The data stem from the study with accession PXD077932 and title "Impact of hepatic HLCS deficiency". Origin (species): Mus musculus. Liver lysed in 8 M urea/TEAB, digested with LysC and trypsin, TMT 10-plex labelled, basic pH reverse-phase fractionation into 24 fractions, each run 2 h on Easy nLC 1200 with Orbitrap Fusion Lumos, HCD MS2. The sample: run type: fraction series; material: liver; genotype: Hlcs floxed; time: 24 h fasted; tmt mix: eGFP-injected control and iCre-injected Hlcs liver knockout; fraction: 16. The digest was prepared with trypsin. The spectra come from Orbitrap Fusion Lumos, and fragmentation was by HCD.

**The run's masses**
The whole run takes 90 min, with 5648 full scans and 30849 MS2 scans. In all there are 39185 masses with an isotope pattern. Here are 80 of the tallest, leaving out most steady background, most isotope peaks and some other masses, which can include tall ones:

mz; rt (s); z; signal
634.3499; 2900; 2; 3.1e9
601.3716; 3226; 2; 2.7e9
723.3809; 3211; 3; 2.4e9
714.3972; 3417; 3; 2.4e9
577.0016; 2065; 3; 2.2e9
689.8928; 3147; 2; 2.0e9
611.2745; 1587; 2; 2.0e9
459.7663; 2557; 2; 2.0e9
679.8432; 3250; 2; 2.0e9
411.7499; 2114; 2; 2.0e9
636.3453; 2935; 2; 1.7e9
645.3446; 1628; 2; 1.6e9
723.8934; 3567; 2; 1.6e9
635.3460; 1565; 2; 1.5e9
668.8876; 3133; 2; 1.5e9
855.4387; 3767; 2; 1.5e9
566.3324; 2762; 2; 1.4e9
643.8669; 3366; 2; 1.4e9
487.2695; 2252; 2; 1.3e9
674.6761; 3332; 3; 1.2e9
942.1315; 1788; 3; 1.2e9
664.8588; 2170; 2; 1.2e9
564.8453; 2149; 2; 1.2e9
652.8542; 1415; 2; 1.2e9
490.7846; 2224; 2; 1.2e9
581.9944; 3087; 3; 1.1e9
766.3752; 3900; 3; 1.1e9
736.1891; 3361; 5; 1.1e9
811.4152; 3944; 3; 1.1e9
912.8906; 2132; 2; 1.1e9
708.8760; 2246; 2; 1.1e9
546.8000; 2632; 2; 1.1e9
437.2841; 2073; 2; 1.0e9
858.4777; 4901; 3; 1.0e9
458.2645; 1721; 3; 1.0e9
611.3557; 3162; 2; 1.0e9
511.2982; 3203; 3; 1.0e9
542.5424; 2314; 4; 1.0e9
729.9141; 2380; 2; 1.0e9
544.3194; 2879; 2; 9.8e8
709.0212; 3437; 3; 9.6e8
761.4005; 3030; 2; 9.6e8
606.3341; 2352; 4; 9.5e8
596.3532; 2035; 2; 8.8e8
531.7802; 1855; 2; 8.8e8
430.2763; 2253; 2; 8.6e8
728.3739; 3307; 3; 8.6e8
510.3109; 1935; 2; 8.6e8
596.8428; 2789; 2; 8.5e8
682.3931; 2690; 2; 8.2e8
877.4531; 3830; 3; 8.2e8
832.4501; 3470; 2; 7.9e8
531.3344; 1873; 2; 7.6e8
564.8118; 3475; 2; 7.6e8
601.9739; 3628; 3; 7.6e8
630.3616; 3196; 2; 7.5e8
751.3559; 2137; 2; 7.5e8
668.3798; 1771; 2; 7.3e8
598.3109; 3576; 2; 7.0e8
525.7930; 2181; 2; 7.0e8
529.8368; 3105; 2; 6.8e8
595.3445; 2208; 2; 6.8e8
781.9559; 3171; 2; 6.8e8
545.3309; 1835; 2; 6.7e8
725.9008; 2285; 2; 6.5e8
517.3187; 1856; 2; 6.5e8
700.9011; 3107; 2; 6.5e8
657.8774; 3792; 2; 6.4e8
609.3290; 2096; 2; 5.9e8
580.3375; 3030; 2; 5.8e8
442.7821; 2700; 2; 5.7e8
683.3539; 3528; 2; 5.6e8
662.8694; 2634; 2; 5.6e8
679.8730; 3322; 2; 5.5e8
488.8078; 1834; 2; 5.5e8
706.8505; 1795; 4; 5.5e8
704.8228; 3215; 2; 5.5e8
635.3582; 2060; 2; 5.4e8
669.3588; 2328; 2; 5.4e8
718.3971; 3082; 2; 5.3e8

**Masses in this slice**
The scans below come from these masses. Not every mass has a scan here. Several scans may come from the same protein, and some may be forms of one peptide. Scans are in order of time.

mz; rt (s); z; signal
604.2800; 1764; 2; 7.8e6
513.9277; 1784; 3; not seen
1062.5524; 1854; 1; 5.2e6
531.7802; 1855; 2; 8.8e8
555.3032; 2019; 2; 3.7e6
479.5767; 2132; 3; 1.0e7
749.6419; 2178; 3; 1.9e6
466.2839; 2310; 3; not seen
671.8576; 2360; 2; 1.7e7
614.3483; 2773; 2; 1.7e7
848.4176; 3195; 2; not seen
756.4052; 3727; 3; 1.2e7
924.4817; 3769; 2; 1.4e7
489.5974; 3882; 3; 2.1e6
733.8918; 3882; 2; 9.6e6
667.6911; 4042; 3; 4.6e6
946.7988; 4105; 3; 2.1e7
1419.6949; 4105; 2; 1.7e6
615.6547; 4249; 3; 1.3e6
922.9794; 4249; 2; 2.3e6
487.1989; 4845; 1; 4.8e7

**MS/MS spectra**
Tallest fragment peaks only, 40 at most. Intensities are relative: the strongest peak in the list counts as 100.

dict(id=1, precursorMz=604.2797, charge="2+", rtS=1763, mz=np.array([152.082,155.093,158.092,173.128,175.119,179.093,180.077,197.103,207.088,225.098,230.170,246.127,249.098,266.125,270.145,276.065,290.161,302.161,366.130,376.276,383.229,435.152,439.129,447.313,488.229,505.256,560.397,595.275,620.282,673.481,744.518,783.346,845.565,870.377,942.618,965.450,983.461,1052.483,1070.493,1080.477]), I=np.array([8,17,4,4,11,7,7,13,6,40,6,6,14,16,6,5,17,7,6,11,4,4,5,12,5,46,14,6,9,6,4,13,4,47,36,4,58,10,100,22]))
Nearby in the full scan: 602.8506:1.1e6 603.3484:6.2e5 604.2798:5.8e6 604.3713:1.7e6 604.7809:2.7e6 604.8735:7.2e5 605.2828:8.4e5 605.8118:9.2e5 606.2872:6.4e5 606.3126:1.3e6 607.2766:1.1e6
Peaks accounted for:
175.12: y1 +R
505.26: y4 +C[Carbamidomethyl]IG
620.28: y5 +D
783.35: y6 +Y
870.38: y7 +S
983.46: y8 +L
1070.49: y9 +S
225.10: b2 +HS
158.09: y1-NH3
488.23: y4-NH3
965.45: y8-H2O
1052.48: y9-H2O
207.09: b2-H2O
197.10: a2
595.28: prec-H2O++
276.07: DC[Carbamidomethyl] internal
366.13: SYD internal
439.13: YDC[Carbamidomethyl] internal
Leading candidate: HSLSYDC[Carbamidomethyl]IGR, 99%

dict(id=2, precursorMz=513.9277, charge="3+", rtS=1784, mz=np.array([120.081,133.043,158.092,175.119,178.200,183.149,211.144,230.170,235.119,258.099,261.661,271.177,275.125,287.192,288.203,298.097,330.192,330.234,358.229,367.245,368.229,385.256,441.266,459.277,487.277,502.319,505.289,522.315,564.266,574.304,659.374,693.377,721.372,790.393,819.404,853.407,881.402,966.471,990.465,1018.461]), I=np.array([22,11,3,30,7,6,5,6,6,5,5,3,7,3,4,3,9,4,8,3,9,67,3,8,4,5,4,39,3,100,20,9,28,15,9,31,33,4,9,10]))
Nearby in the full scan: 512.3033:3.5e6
Peaks accounted for:
175.12: y1 +R
288.20: y2 +L
385.26: y3 +P
522.32: y4 +H
261.66: y4++
659.37: y5 +H
330.19: y5++
819.40: y6 +C[Carbamidomethyl]
966.47: y7 +F
287.19: b1 +[TMT6plex]-G
358.23: b2 +A
459.28: b3 +T
574.30: b4 +D
721.37: b5 +F
881.40: b6 +C[Carbamidomethyl]
1018.46: b7 +H
158.09: y1-NH3
271.18: y2-NH3
367.25: y3-H2O
368.23: y3-NH3
505.29: y4-NH3
441.27: b3-H2O
330.23: a2
693.38: a5
853.41: a6
990.47: a7
183.15: PL-CO internal
211.14: PL internal
235.12: HP internal
275.13: HH internal
298.10: C[Carbamidomethyl]H internal
120.08: Imm-F
133.04: Imm-C(cam)
230.17: whole tag
Leading candidate: [TMT6plex]-GATDFC[Carbamidomethyl]HHPLR, 99%

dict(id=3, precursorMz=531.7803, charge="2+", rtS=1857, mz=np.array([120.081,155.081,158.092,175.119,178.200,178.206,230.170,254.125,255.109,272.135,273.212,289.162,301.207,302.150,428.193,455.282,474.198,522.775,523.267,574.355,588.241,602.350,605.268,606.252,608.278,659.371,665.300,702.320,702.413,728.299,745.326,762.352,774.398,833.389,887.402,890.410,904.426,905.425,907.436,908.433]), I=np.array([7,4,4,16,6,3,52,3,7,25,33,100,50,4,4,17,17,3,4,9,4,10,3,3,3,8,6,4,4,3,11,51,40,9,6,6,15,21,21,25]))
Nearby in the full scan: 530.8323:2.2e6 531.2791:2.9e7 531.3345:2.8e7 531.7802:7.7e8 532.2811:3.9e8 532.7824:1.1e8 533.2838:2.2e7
Peaks accounted for:
175.12: y1 +R
289.16: y2 +N
608.28: y5 +FGD
665.30: y6 +G
762.35: y7 +P
301.21: b1 +[TMT6plex]-A
455.28: b3 +PG
602.35: b4 +F
659.37: b5 +G
774.40: b6 +D
158.09: y1-NH3
272.14: y2-NH3
745.33: y7-NH3
273.21: a1
574.36: a4
522.78: prec-H2O++
523.27: prec-NH3++
155.08: PG internal
302.15: PGF internal
474.20: PGFGD internal
588.24: PGFGDN internal
120.08: Imm-F
230.17: whole tag
Leading candidate: [TMT6plex]-APGFGDNR, 99%

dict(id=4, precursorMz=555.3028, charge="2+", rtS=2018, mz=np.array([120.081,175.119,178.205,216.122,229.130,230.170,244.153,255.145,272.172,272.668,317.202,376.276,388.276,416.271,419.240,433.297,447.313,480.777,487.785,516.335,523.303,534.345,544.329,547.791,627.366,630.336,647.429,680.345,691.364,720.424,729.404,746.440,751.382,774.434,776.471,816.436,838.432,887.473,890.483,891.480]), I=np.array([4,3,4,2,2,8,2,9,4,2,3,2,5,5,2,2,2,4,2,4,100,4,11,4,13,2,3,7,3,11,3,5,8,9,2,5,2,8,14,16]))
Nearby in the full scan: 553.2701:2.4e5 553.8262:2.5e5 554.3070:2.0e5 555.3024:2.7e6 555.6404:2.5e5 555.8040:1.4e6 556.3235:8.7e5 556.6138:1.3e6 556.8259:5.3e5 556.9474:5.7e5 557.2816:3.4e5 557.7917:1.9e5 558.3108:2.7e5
Peaks accounted for:
175.12: y1 +R
272.17: y2 +P
419.24: y3 +F
317.20: b1 +[TMT6plex]-S
416.27: b2 +V
544.33: b3 +Q
691.36: b4 +M[Oxidation]
838.43: b5 +F
255.15: y2-NH3
630.34: y5-CH4SO
729.40: y6-CH4SO
627.37: b4-CH4SO
774.43: b5-CH4SO
388.28: a2
516.34: a3
523.30: prec-CH4SO++
120.08: Imm-F
230.17: whole tag
Leading candidate: [TMT6plex]-SVQM[Oxidation]FPR, 99%

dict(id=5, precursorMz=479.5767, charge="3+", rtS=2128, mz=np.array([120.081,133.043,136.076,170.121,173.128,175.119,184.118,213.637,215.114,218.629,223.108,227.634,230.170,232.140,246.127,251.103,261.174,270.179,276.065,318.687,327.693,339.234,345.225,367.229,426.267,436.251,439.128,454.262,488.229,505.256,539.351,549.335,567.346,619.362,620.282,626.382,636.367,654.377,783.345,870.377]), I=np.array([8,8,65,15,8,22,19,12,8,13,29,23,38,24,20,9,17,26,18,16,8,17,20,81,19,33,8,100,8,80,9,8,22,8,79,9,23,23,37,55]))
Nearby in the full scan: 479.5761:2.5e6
Relative to scan 1, this peptide measures about 229.16 Da heavier. Recurring here: scan 1's y1, y4, y5, y6 and y7. Moved by the same mass: scan 1's b2 to 454.26.
Peaks accounted for:
175.12: y1 +R
232.14: y2 +G
345.23: y3 +I
505.26: y4 +C[Carbamidomethyl]
620.28: y5 +D
783.35: y6 +Y
870.38: y7 +S
367.23: b1 +[TMT6plex]-H
184.12: b1++
454.26: b2 +S
227.63: b2++
567.35: b3 +L
654.38: b4 +S
327.69: b4++
215.11: y2-NH3
488.23: y4-NH3
436.25: b2-H2O
218.63: b2-H2O++
549.34: b3-H2O
636.37: b4-H2O
318.69: b4-H2O++
339.23: a1
426.27: a2
539.35: a3
626.38: a4
223.11: SY-CO internal
251.10: SY internal
276.07: DC[Carbamidomethyl] internal
439.13: YDC[Carbamidomethyl] internal
133.04: Imm-C(cam)
136.08: Imm-Y
230.17: whole tag
Leading candidate: [TMT6plex]-HSLSYDC[Carbamidomethyl]IGR, 99%

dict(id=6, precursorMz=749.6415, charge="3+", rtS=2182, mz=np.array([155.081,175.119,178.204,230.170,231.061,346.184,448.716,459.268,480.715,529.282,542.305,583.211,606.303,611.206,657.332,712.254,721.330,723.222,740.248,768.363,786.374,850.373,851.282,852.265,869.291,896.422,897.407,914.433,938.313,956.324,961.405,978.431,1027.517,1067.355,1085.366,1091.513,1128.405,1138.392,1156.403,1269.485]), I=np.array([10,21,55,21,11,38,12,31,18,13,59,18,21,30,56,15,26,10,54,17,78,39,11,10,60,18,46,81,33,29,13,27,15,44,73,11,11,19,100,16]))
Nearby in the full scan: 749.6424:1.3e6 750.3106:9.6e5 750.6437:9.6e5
Peaks accounted for:
175.12: y1 +R
346.18: y3 +GN
459.27: y4 +L
606.30: y5 +M[Oxidation]
721.33: y6 +D
850.37: y7 +E
978.43: y8 +Q
1091.51: y9 +L
231.06: b2 +DD
611.21: b5 +ENH
740.25: b6 +E
869.29: b7 +E
956.32: b8 +S
1085.37: b9 +E
1156.40: b10 +A
1269.49: b11 +L
542.31: y5-CH4SO
657.33: y6-CH4SO
786.37: y7-CH4SO
914.43: y8-CH4SO
961.41: y8-NH3
480.72: y8-H2O++
1027.52: y9-CH4SO
723.22: b6-NH3
851.28: b7-H2O
852.27: b7-NH3
938.31: b8-H2O
1067.36: b9-H2O
1138.39: b10-H2O
583.21: a5
712.25: a6
1128.41: a10
Leading candidate: DDENHEESEALQEDM[Oxidation]LGNR, 99%

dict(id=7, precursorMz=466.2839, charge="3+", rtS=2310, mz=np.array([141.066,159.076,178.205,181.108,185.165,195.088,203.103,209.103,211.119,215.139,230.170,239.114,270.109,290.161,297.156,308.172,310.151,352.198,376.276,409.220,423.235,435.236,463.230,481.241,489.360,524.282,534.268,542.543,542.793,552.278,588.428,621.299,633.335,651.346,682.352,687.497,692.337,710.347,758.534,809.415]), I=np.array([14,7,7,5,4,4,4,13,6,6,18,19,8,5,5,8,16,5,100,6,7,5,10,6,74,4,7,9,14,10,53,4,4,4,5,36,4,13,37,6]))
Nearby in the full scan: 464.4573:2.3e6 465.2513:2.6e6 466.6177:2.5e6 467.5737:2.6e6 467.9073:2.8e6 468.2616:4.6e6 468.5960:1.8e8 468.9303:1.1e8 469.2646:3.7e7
Peaks accounted for:
376.28: y1 +K[TMT6plex]
489.36: y2 +I
588.43: y3 +V
687.50: y4 +V
758.53: y5 +A
159.08: b2 +GT
710.35: b7
809.42: b8 +V
141.07: b2-H2O
270.11: b3-H2O
621.30: b6-H2O
692.34: b7-H2O
682.35: a7
181.11: HA-CO internal
209.10: HA internal
211.12: TH-CO internal
215.14: IT internal
239.11: TH internal
308.17: HAV internal
310.15: THA internal
352.20: ITH internal
409.22: THAV internal
423.24: ITHA internal
481.24: EITH internal
230.17: whole tag
Leading candidate: GTEITHAVVIK[TMT6plex], 99%

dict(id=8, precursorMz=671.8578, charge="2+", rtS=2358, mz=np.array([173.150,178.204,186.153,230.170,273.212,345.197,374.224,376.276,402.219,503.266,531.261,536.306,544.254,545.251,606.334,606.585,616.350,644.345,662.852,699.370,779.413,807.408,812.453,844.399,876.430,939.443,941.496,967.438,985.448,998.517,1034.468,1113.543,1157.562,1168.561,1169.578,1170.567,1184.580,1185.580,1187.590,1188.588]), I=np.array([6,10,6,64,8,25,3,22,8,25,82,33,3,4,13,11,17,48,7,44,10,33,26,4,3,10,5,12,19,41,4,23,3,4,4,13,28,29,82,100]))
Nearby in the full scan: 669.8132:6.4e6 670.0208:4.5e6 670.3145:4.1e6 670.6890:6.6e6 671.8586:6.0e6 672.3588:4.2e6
Peaks accounted for:
376.28: y1 +K[TMT6plex]
536.31: y2 +C[Carbamidomethyl]
699.37: y3 +Y
812.45: y4 +I
941.50: y5 +E
998.52: y6 +G
345.20: b1 +[TMT6plex]-D
402.22: b2 +G
531.26: b3 +E
644.35: b4 +I
807.41: b5 +Y
967.44: b6 +C[Carbamidomethyl]
374.22: a2
503.27: a3
616.35: a4
779.41: a5
939.44: a6
662.85: prec-H2O++
230.17: whole tag
Leading candidate: [TMT6plex]-DGEIYC[Carbamidomethyl]K[TMT6plex], 50%; else [TMT6plex]-DGELYC[Carbamidomethyl]K[TMT6plex], 50%
Leucine and isoleucine cannot be told apart here.

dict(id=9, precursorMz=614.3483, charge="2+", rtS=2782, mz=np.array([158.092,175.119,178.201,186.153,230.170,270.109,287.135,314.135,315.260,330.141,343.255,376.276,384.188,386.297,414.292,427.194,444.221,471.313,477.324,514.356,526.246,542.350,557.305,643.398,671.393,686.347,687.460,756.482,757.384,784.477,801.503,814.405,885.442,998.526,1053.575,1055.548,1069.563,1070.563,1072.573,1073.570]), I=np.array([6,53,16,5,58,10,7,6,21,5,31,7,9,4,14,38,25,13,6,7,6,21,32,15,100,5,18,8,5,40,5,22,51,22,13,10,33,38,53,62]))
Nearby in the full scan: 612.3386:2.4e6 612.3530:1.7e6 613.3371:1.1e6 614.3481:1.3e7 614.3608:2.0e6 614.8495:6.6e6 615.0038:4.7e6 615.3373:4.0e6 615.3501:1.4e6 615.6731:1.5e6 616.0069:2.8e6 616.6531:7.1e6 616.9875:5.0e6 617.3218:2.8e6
Peaks accounted for:
175.12: y1 +R
444.22: y4 +PGD
557.31: y5 +L
686.35: y6 +E
757.38: y7 +A
814.41: y8 +G
885.44: y9 +A
343.26: b1 +[TMT6plex]-L
414.29: b2 +A
471.31: b3 +G
542.35: b4 +A
671.39: b5 +E
784.48: b6 +L
1053.58: b9 +PGD
158.09: y1-NH3
330.14: y3-NH3
427.19: y4-NH3
315.26: a1
386.30: a2
514.36: a4
643.40: a5
756.48: a6
270.11: PGD internal
230.17: whole tag
Leading candidate: [TMT6plex]-LAGAELPGDR, 99%

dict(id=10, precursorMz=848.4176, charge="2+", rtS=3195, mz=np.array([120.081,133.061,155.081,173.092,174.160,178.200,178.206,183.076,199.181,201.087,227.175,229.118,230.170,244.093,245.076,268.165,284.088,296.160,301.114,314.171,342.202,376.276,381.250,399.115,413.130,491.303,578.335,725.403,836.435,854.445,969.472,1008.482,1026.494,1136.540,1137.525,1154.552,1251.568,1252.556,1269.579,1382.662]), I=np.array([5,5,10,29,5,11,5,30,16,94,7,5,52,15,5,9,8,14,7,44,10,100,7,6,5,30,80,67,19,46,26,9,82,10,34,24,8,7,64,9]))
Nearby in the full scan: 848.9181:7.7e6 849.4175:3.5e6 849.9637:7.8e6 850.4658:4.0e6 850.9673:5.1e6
Peaks accounted for:
376.28: y1 +K[TMT6plex]
491.30: y2 +D
578.34: y3 +S
725.40: y4 +F
854.45: y5 +E
969.47: y6 +D
1026.49: y7 +G
1154.55: y8 +Q
1269.58: y9 +D
1382.66: y10 +I
201.09: b2 +EA
314.17: b3 +L
836.44: y5-H2O
1008.48: y7-H2O
1136.54: y8-H2O
1137.53: y8-NH3
1251.57: y9-H2O
1252.56: y9-NH3
183.08: b2-H2O
296.16: b3-H2O
173.09: a2
199.18: LI-CO internal
227.18: LI internal
229.12: ID internal
244.09: DQ internal
245.08: DE internal
301.11: DQG internal
342.20: LID internal
120.08: Imm-F
230.17: whole tag
Leading candidate: EALIDQGDEFSDK[TMT6plex], 99%

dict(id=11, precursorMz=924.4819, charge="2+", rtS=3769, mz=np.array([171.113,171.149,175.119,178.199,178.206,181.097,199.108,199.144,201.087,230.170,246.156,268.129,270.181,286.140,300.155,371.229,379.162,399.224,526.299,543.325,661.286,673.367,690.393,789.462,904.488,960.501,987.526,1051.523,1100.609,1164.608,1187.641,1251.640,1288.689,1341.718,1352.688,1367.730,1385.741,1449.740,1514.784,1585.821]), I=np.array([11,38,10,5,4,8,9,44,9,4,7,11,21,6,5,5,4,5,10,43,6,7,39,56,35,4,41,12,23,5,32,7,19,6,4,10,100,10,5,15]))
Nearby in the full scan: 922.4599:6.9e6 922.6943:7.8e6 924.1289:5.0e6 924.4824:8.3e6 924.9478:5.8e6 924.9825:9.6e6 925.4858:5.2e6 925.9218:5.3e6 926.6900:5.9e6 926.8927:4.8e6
Peaks accounted for:
175.12: y1 +R
246.16: y2 +A
543.33: y5 +PTV
690.39: y6 +F
789.46: y7 +V
904.49: y8 +D
1051.52: y9 +M[Oxidation]
1164.61: y10 +L
1251.64: y11 +S
1352.69: y12 +T
1449.74: y13 +P
199.14: b2 +VV
270.18: b3 +A
399.22: b4 +E
526.30: y5-NH3
673.37: y6-NH3
987.53: y9-CH4SO
1100.61: y10-CH4SO
1187.64: y11-CH4SO
1288.69: y12-CH4SO
1385.74: y13-CH4SO
1514.78: y14-CH4SO
1585.82: y15-CH4SO
171.15: a2
371.23: a4
171.11: VA internal
181.10: PT-H2O internal
199.11: PT internal
201.09: AE internal
268.13: PTS-H2O internal
286.14: PTS internal
300.16: VAE internal
661.29: PTSLM[Oxidation]D internal
Leading candidate: VVAEPTSLM[Oxidation]DVFPTVAR, 99%

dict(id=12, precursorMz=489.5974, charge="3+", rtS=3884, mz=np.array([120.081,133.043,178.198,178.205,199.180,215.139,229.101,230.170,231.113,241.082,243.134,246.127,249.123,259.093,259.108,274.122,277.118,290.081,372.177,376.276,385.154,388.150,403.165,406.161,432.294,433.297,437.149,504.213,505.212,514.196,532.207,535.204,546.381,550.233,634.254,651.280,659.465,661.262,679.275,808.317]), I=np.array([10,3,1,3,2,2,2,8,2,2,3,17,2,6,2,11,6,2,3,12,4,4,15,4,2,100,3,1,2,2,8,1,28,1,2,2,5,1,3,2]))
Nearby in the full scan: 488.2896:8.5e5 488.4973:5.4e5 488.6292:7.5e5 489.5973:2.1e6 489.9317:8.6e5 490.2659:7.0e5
Peaks accounted for:
376.28: y1 +K[TMT6plex]
433.30: y2 +G
546.38: y3 +L
659.47: y4 +L
274.12: b2 +C[Carbamidomethyl]L
403.17: b3 +E
532.21: b4 +E
679.28: b5 +F
808.32: b6 +E
385.15: b3-H2O
514.20: b4-H2O
661.26: b5-H2O
133.04: a1
246.13: a2
504.21: a4
651.28: a5
215.14: LE-CO internal
241.08: EE-H2O internal
243.13: LE internal
249.12: EF-CO internal
259.09: EE internal
259.11: EF-H2O internal
277.12: EF internal
372.18: LEE internal
388.15: EEF-H2O internal
406.16: EEF internal
535.20: EEFE internal
120.08: Imm-F
230.17: whole tag
Leading candidate: C[Carbamidomethyl]LEEFELLGK[TMT6plex], 99%

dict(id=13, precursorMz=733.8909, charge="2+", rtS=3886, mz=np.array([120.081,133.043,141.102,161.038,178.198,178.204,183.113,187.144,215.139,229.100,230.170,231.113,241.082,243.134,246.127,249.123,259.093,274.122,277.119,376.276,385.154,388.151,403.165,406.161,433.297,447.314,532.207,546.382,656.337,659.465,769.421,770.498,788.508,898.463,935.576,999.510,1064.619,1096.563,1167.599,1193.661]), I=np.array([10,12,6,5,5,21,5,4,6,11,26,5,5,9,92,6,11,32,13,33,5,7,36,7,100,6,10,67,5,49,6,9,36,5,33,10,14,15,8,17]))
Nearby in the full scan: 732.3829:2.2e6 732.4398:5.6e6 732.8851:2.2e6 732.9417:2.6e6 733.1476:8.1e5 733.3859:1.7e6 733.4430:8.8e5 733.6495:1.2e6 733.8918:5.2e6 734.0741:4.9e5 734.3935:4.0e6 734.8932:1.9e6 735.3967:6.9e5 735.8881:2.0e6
The same neutral mass as scan 12, in a different charge state and at about the same time. Recurring here: scan 12's b2, b3, b4, y1, y2, y3 and y4.
Peaks accounted for:
376.28: y1 +K[TMT6plex]
433.30: y2 +G
546.38: y3 +L
659.47: y4 +L
788.51: y5 +E
935.58: y6 +F
1064.62: y7 +E
1193.66: y8 +E
274.12: b2 +C[Carbamidomethyl]L
403.17: b3 +E
532.21: b4 +E
770.50: y5-H2O
385.15: b3-H2O
133.04: a1
246.13: a2
215.14: LE-CO internal
241.08: EE-H2O internal
243.13: LE internal
249.12: EF-CO internal
259.09: EE internal
277.12: EF internal
388.15: EEF-H2O internal
406.16: EEF internal
120.08: Imm-F
230.17: whole tag
Leading candidate: C[Carbamidomethyl]LEEFELLGK[TMT6plex], 99%

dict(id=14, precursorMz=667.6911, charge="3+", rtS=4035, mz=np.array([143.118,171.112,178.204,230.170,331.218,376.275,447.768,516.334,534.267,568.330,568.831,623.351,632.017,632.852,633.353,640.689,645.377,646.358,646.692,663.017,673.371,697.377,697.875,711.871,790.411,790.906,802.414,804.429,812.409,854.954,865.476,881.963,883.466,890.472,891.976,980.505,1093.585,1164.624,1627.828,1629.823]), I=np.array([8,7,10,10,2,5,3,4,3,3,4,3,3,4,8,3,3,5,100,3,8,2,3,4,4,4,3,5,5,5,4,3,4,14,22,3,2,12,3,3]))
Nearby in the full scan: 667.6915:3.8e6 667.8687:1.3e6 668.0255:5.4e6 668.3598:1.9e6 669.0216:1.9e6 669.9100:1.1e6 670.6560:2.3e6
Peaks accounted for:
376.28: y1 +K[TMT6plex]
331.22: b1 +[TMT6plex]-T
673.37: b4 +LND
802.41: b5 +E
516.33: y3-CH4SO
645.38: a4
646.36: prec-CH4SO+++
230.17: whole tag
Leading candidate: [TMT6plex]-TLNDELEIIEGM[Oxidation]K[TMT6plex], carrying a sodium ion in place of a proton (+21.982 Da) at an undetermined site, 40%

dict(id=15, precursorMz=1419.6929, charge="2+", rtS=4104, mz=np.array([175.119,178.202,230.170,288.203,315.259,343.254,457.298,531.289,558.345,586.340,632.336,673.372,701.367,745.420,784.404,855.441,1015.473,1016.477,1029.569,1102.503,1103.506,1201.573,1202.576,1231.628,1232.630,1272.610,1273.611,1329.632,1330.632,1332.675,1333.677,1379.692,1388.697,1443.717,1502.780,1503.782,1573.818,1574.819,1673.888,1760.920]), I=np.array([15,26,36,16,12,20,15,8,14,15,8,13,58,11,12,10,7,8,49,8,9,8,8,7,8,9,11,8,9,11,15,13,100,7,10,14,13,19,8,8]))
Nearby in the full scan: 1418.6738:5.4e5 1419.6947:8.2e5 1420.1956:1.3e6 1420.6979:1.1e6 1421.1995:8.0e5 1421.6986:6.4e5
Peaks accounted for:
175.12: y1 +R
288.20: y2 +L
531.29: y4 +NE
632.34: y5 +T
745.42: y6 +L
1029.57: y9 +ANV
1231.63: y11 +SD
1332.68: y12 +T
1502.78: y14 +GI
1573.82: y15 +A
343.25: b1 +[TMT6plex]-L
457.30: b2 +N
586.34: b3 +E
701.37: b4 +D
784.40: b5-CH4SO
855.44: b6-CH4SO
1015.47: b7-CH4SO
1102.50: b8-CH4SO
1201.57: b9-CH4SO
1272.61: b10-CH4SO
1329.63: b11-CH4SO
315.26: a1
558.35: a3
673.37: a4
230.17: whole tag
1016.48: b7-CH4SO isotope
1103.51: b8-CH4SO isotope
1202.58: b9-CH4SO isotope
1232.63: y11 isotope
1273.61: b10-CH4SO isotope
1330.63: b11-CH4SO isotope
1333.68: y12 isotope
1503.78: y14 isotope
1574.82: y15 isotope
Leading candidate: [TMT6plex]-LNEDM[Oxidation]AC[Carbamidomethyl]SVAGITSDANVLTNELR, 99%

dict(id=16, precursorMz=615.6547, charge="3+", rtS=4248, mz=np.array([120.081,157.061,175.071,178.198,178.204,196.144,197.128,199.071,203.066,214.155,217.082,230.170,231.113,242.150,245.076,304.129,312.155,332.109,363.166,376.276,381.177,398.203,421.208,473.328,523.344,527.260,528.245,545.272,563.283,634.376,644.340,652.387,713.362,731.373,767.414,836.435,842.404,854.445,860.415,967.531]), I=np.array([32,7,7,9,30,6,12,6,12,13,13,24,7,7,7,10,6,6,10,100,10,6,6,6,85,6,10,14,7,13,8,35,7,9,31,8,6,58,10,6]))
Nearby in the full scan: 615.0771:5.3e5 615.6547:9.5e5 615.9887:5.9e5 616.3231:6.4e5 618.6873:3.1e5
Peaks accounted for:
376.28: y1 +K[TMT6plex]
523.34: y2 +F
652.39: y3 +E
767.41: y4 +D
854.45: y5 +S
967.53: y6 +I
242.15: b2 +QI
563.28: b5 +SSF
634.38: y3-H2O
836.44: y5-H2O
312.16: b3-NH3
398.20: b4-H2O
545.27: b5-H2O
644.34: b6-H2O
731.37: b7-H2O
860.42: b8-H2O
214.16: a2
157.06: SS-H2O internal
175.07: SS internal
199.07: SE-H2O internal
203.07: SD internal
217.08: SE internal
245.08: DE internal
332.11: SDE internal
421.21: SSFV internal
120.08: Imm-F
230.17: whole tag
Leading candidate: QISSFVSEISDEFK[TMT6plex], 99%

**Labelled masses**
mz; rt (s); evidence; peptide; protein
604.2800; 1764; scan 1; HSLSYDC[Carbamidomethyl]IGR; Hmgcs1
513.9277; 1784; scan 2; [TMT6plex]-GATDFC[Carbamidomethyl]HHPLR; Sts
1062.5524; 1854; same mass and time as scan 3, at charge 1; [TMT6plex]-APGFGDNR; Hspd1
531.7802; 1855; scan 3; [TMT6plex]-APGFGDNR; Hspd1
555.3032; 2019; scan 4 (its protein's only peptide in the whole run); [TMT6plex]-SVQM[Oxidation]FPR; Hexb (rests on one peptide)
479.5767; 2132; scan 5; [TMT6plex]-HSLSYDC[Carbamidomethyl]IGR; Hmgcs1
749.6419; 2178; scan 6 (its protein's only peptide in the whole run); DDENHEESEALQEDM[Oxidation]LGNR; Ccar1 (rests on one peptide)
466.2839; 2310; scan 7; GTEITHAVVIK[TMT6plex]; Eif3c
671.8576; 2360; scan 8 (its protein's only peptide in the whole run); [TMT6plex]-DGEIYC[Carbamidomethyl]K[TMT6plex] (I or L uncertain); Csrp1 (or a close relative) (rests on one peptide)
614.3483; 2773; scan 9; [TMT6plex]-LAGAELPGDR; Sts
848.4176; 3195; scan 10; EALIDQGDEFSDK[TMT6plex]; Cyp2c70
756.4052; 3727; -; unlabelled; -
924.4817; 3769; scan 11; VVAEPTSLM[Oxidation]DVFPTVAR; Sts
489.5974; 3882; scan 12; C[Carbamidomethyl]LEEFELLGK[TMT6plex]; Eif3c
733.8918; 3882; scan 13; C[Carbamidomethyl]LEEFELLGK[TMT6plex]; Eif3c
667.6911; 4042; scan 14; [TMT6plex]-TLNDELEIIEGM[Oxidation]K[TMT6plex] and a sodium ion in place of a proton (+21.982 Da), position not fixed by the fragments (only a guess); Hspd1, if the peptide is right
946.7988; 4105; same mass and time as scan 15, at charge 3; [TMT6plex]-LNEDM[Oxidation]AC[Carbamidomethyl]SVAGITSDANVLTNELR; Psma4
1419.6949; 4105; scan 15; [TMT6plex]-LNEDM[Oxidation]AC[Carbamidomethyl]SVAGITSDANVLTNELR; Psma4
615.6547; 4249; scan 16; QISSFVSEISDEFK[TMT6plex]; Copg2
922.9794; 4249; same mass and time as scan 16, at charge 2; QISSFVSEISDEFK[TMT6plex]; Copg2
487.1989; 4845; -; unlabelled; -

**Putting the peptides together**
- Scans 2, 9 and 11: 3 peptides of Steryl-sulfatase (Sts, P50427). These scans cover residues 151-161 and 401-427 of its 624 residues.
- Scans 7, 12 and 13: 2 peptides of Eukaryotic translation initiation factor 3 subunit C (Eif3c, Q8R1B4). These scans cover residues 79-88 and 319-329 of its 911 residues.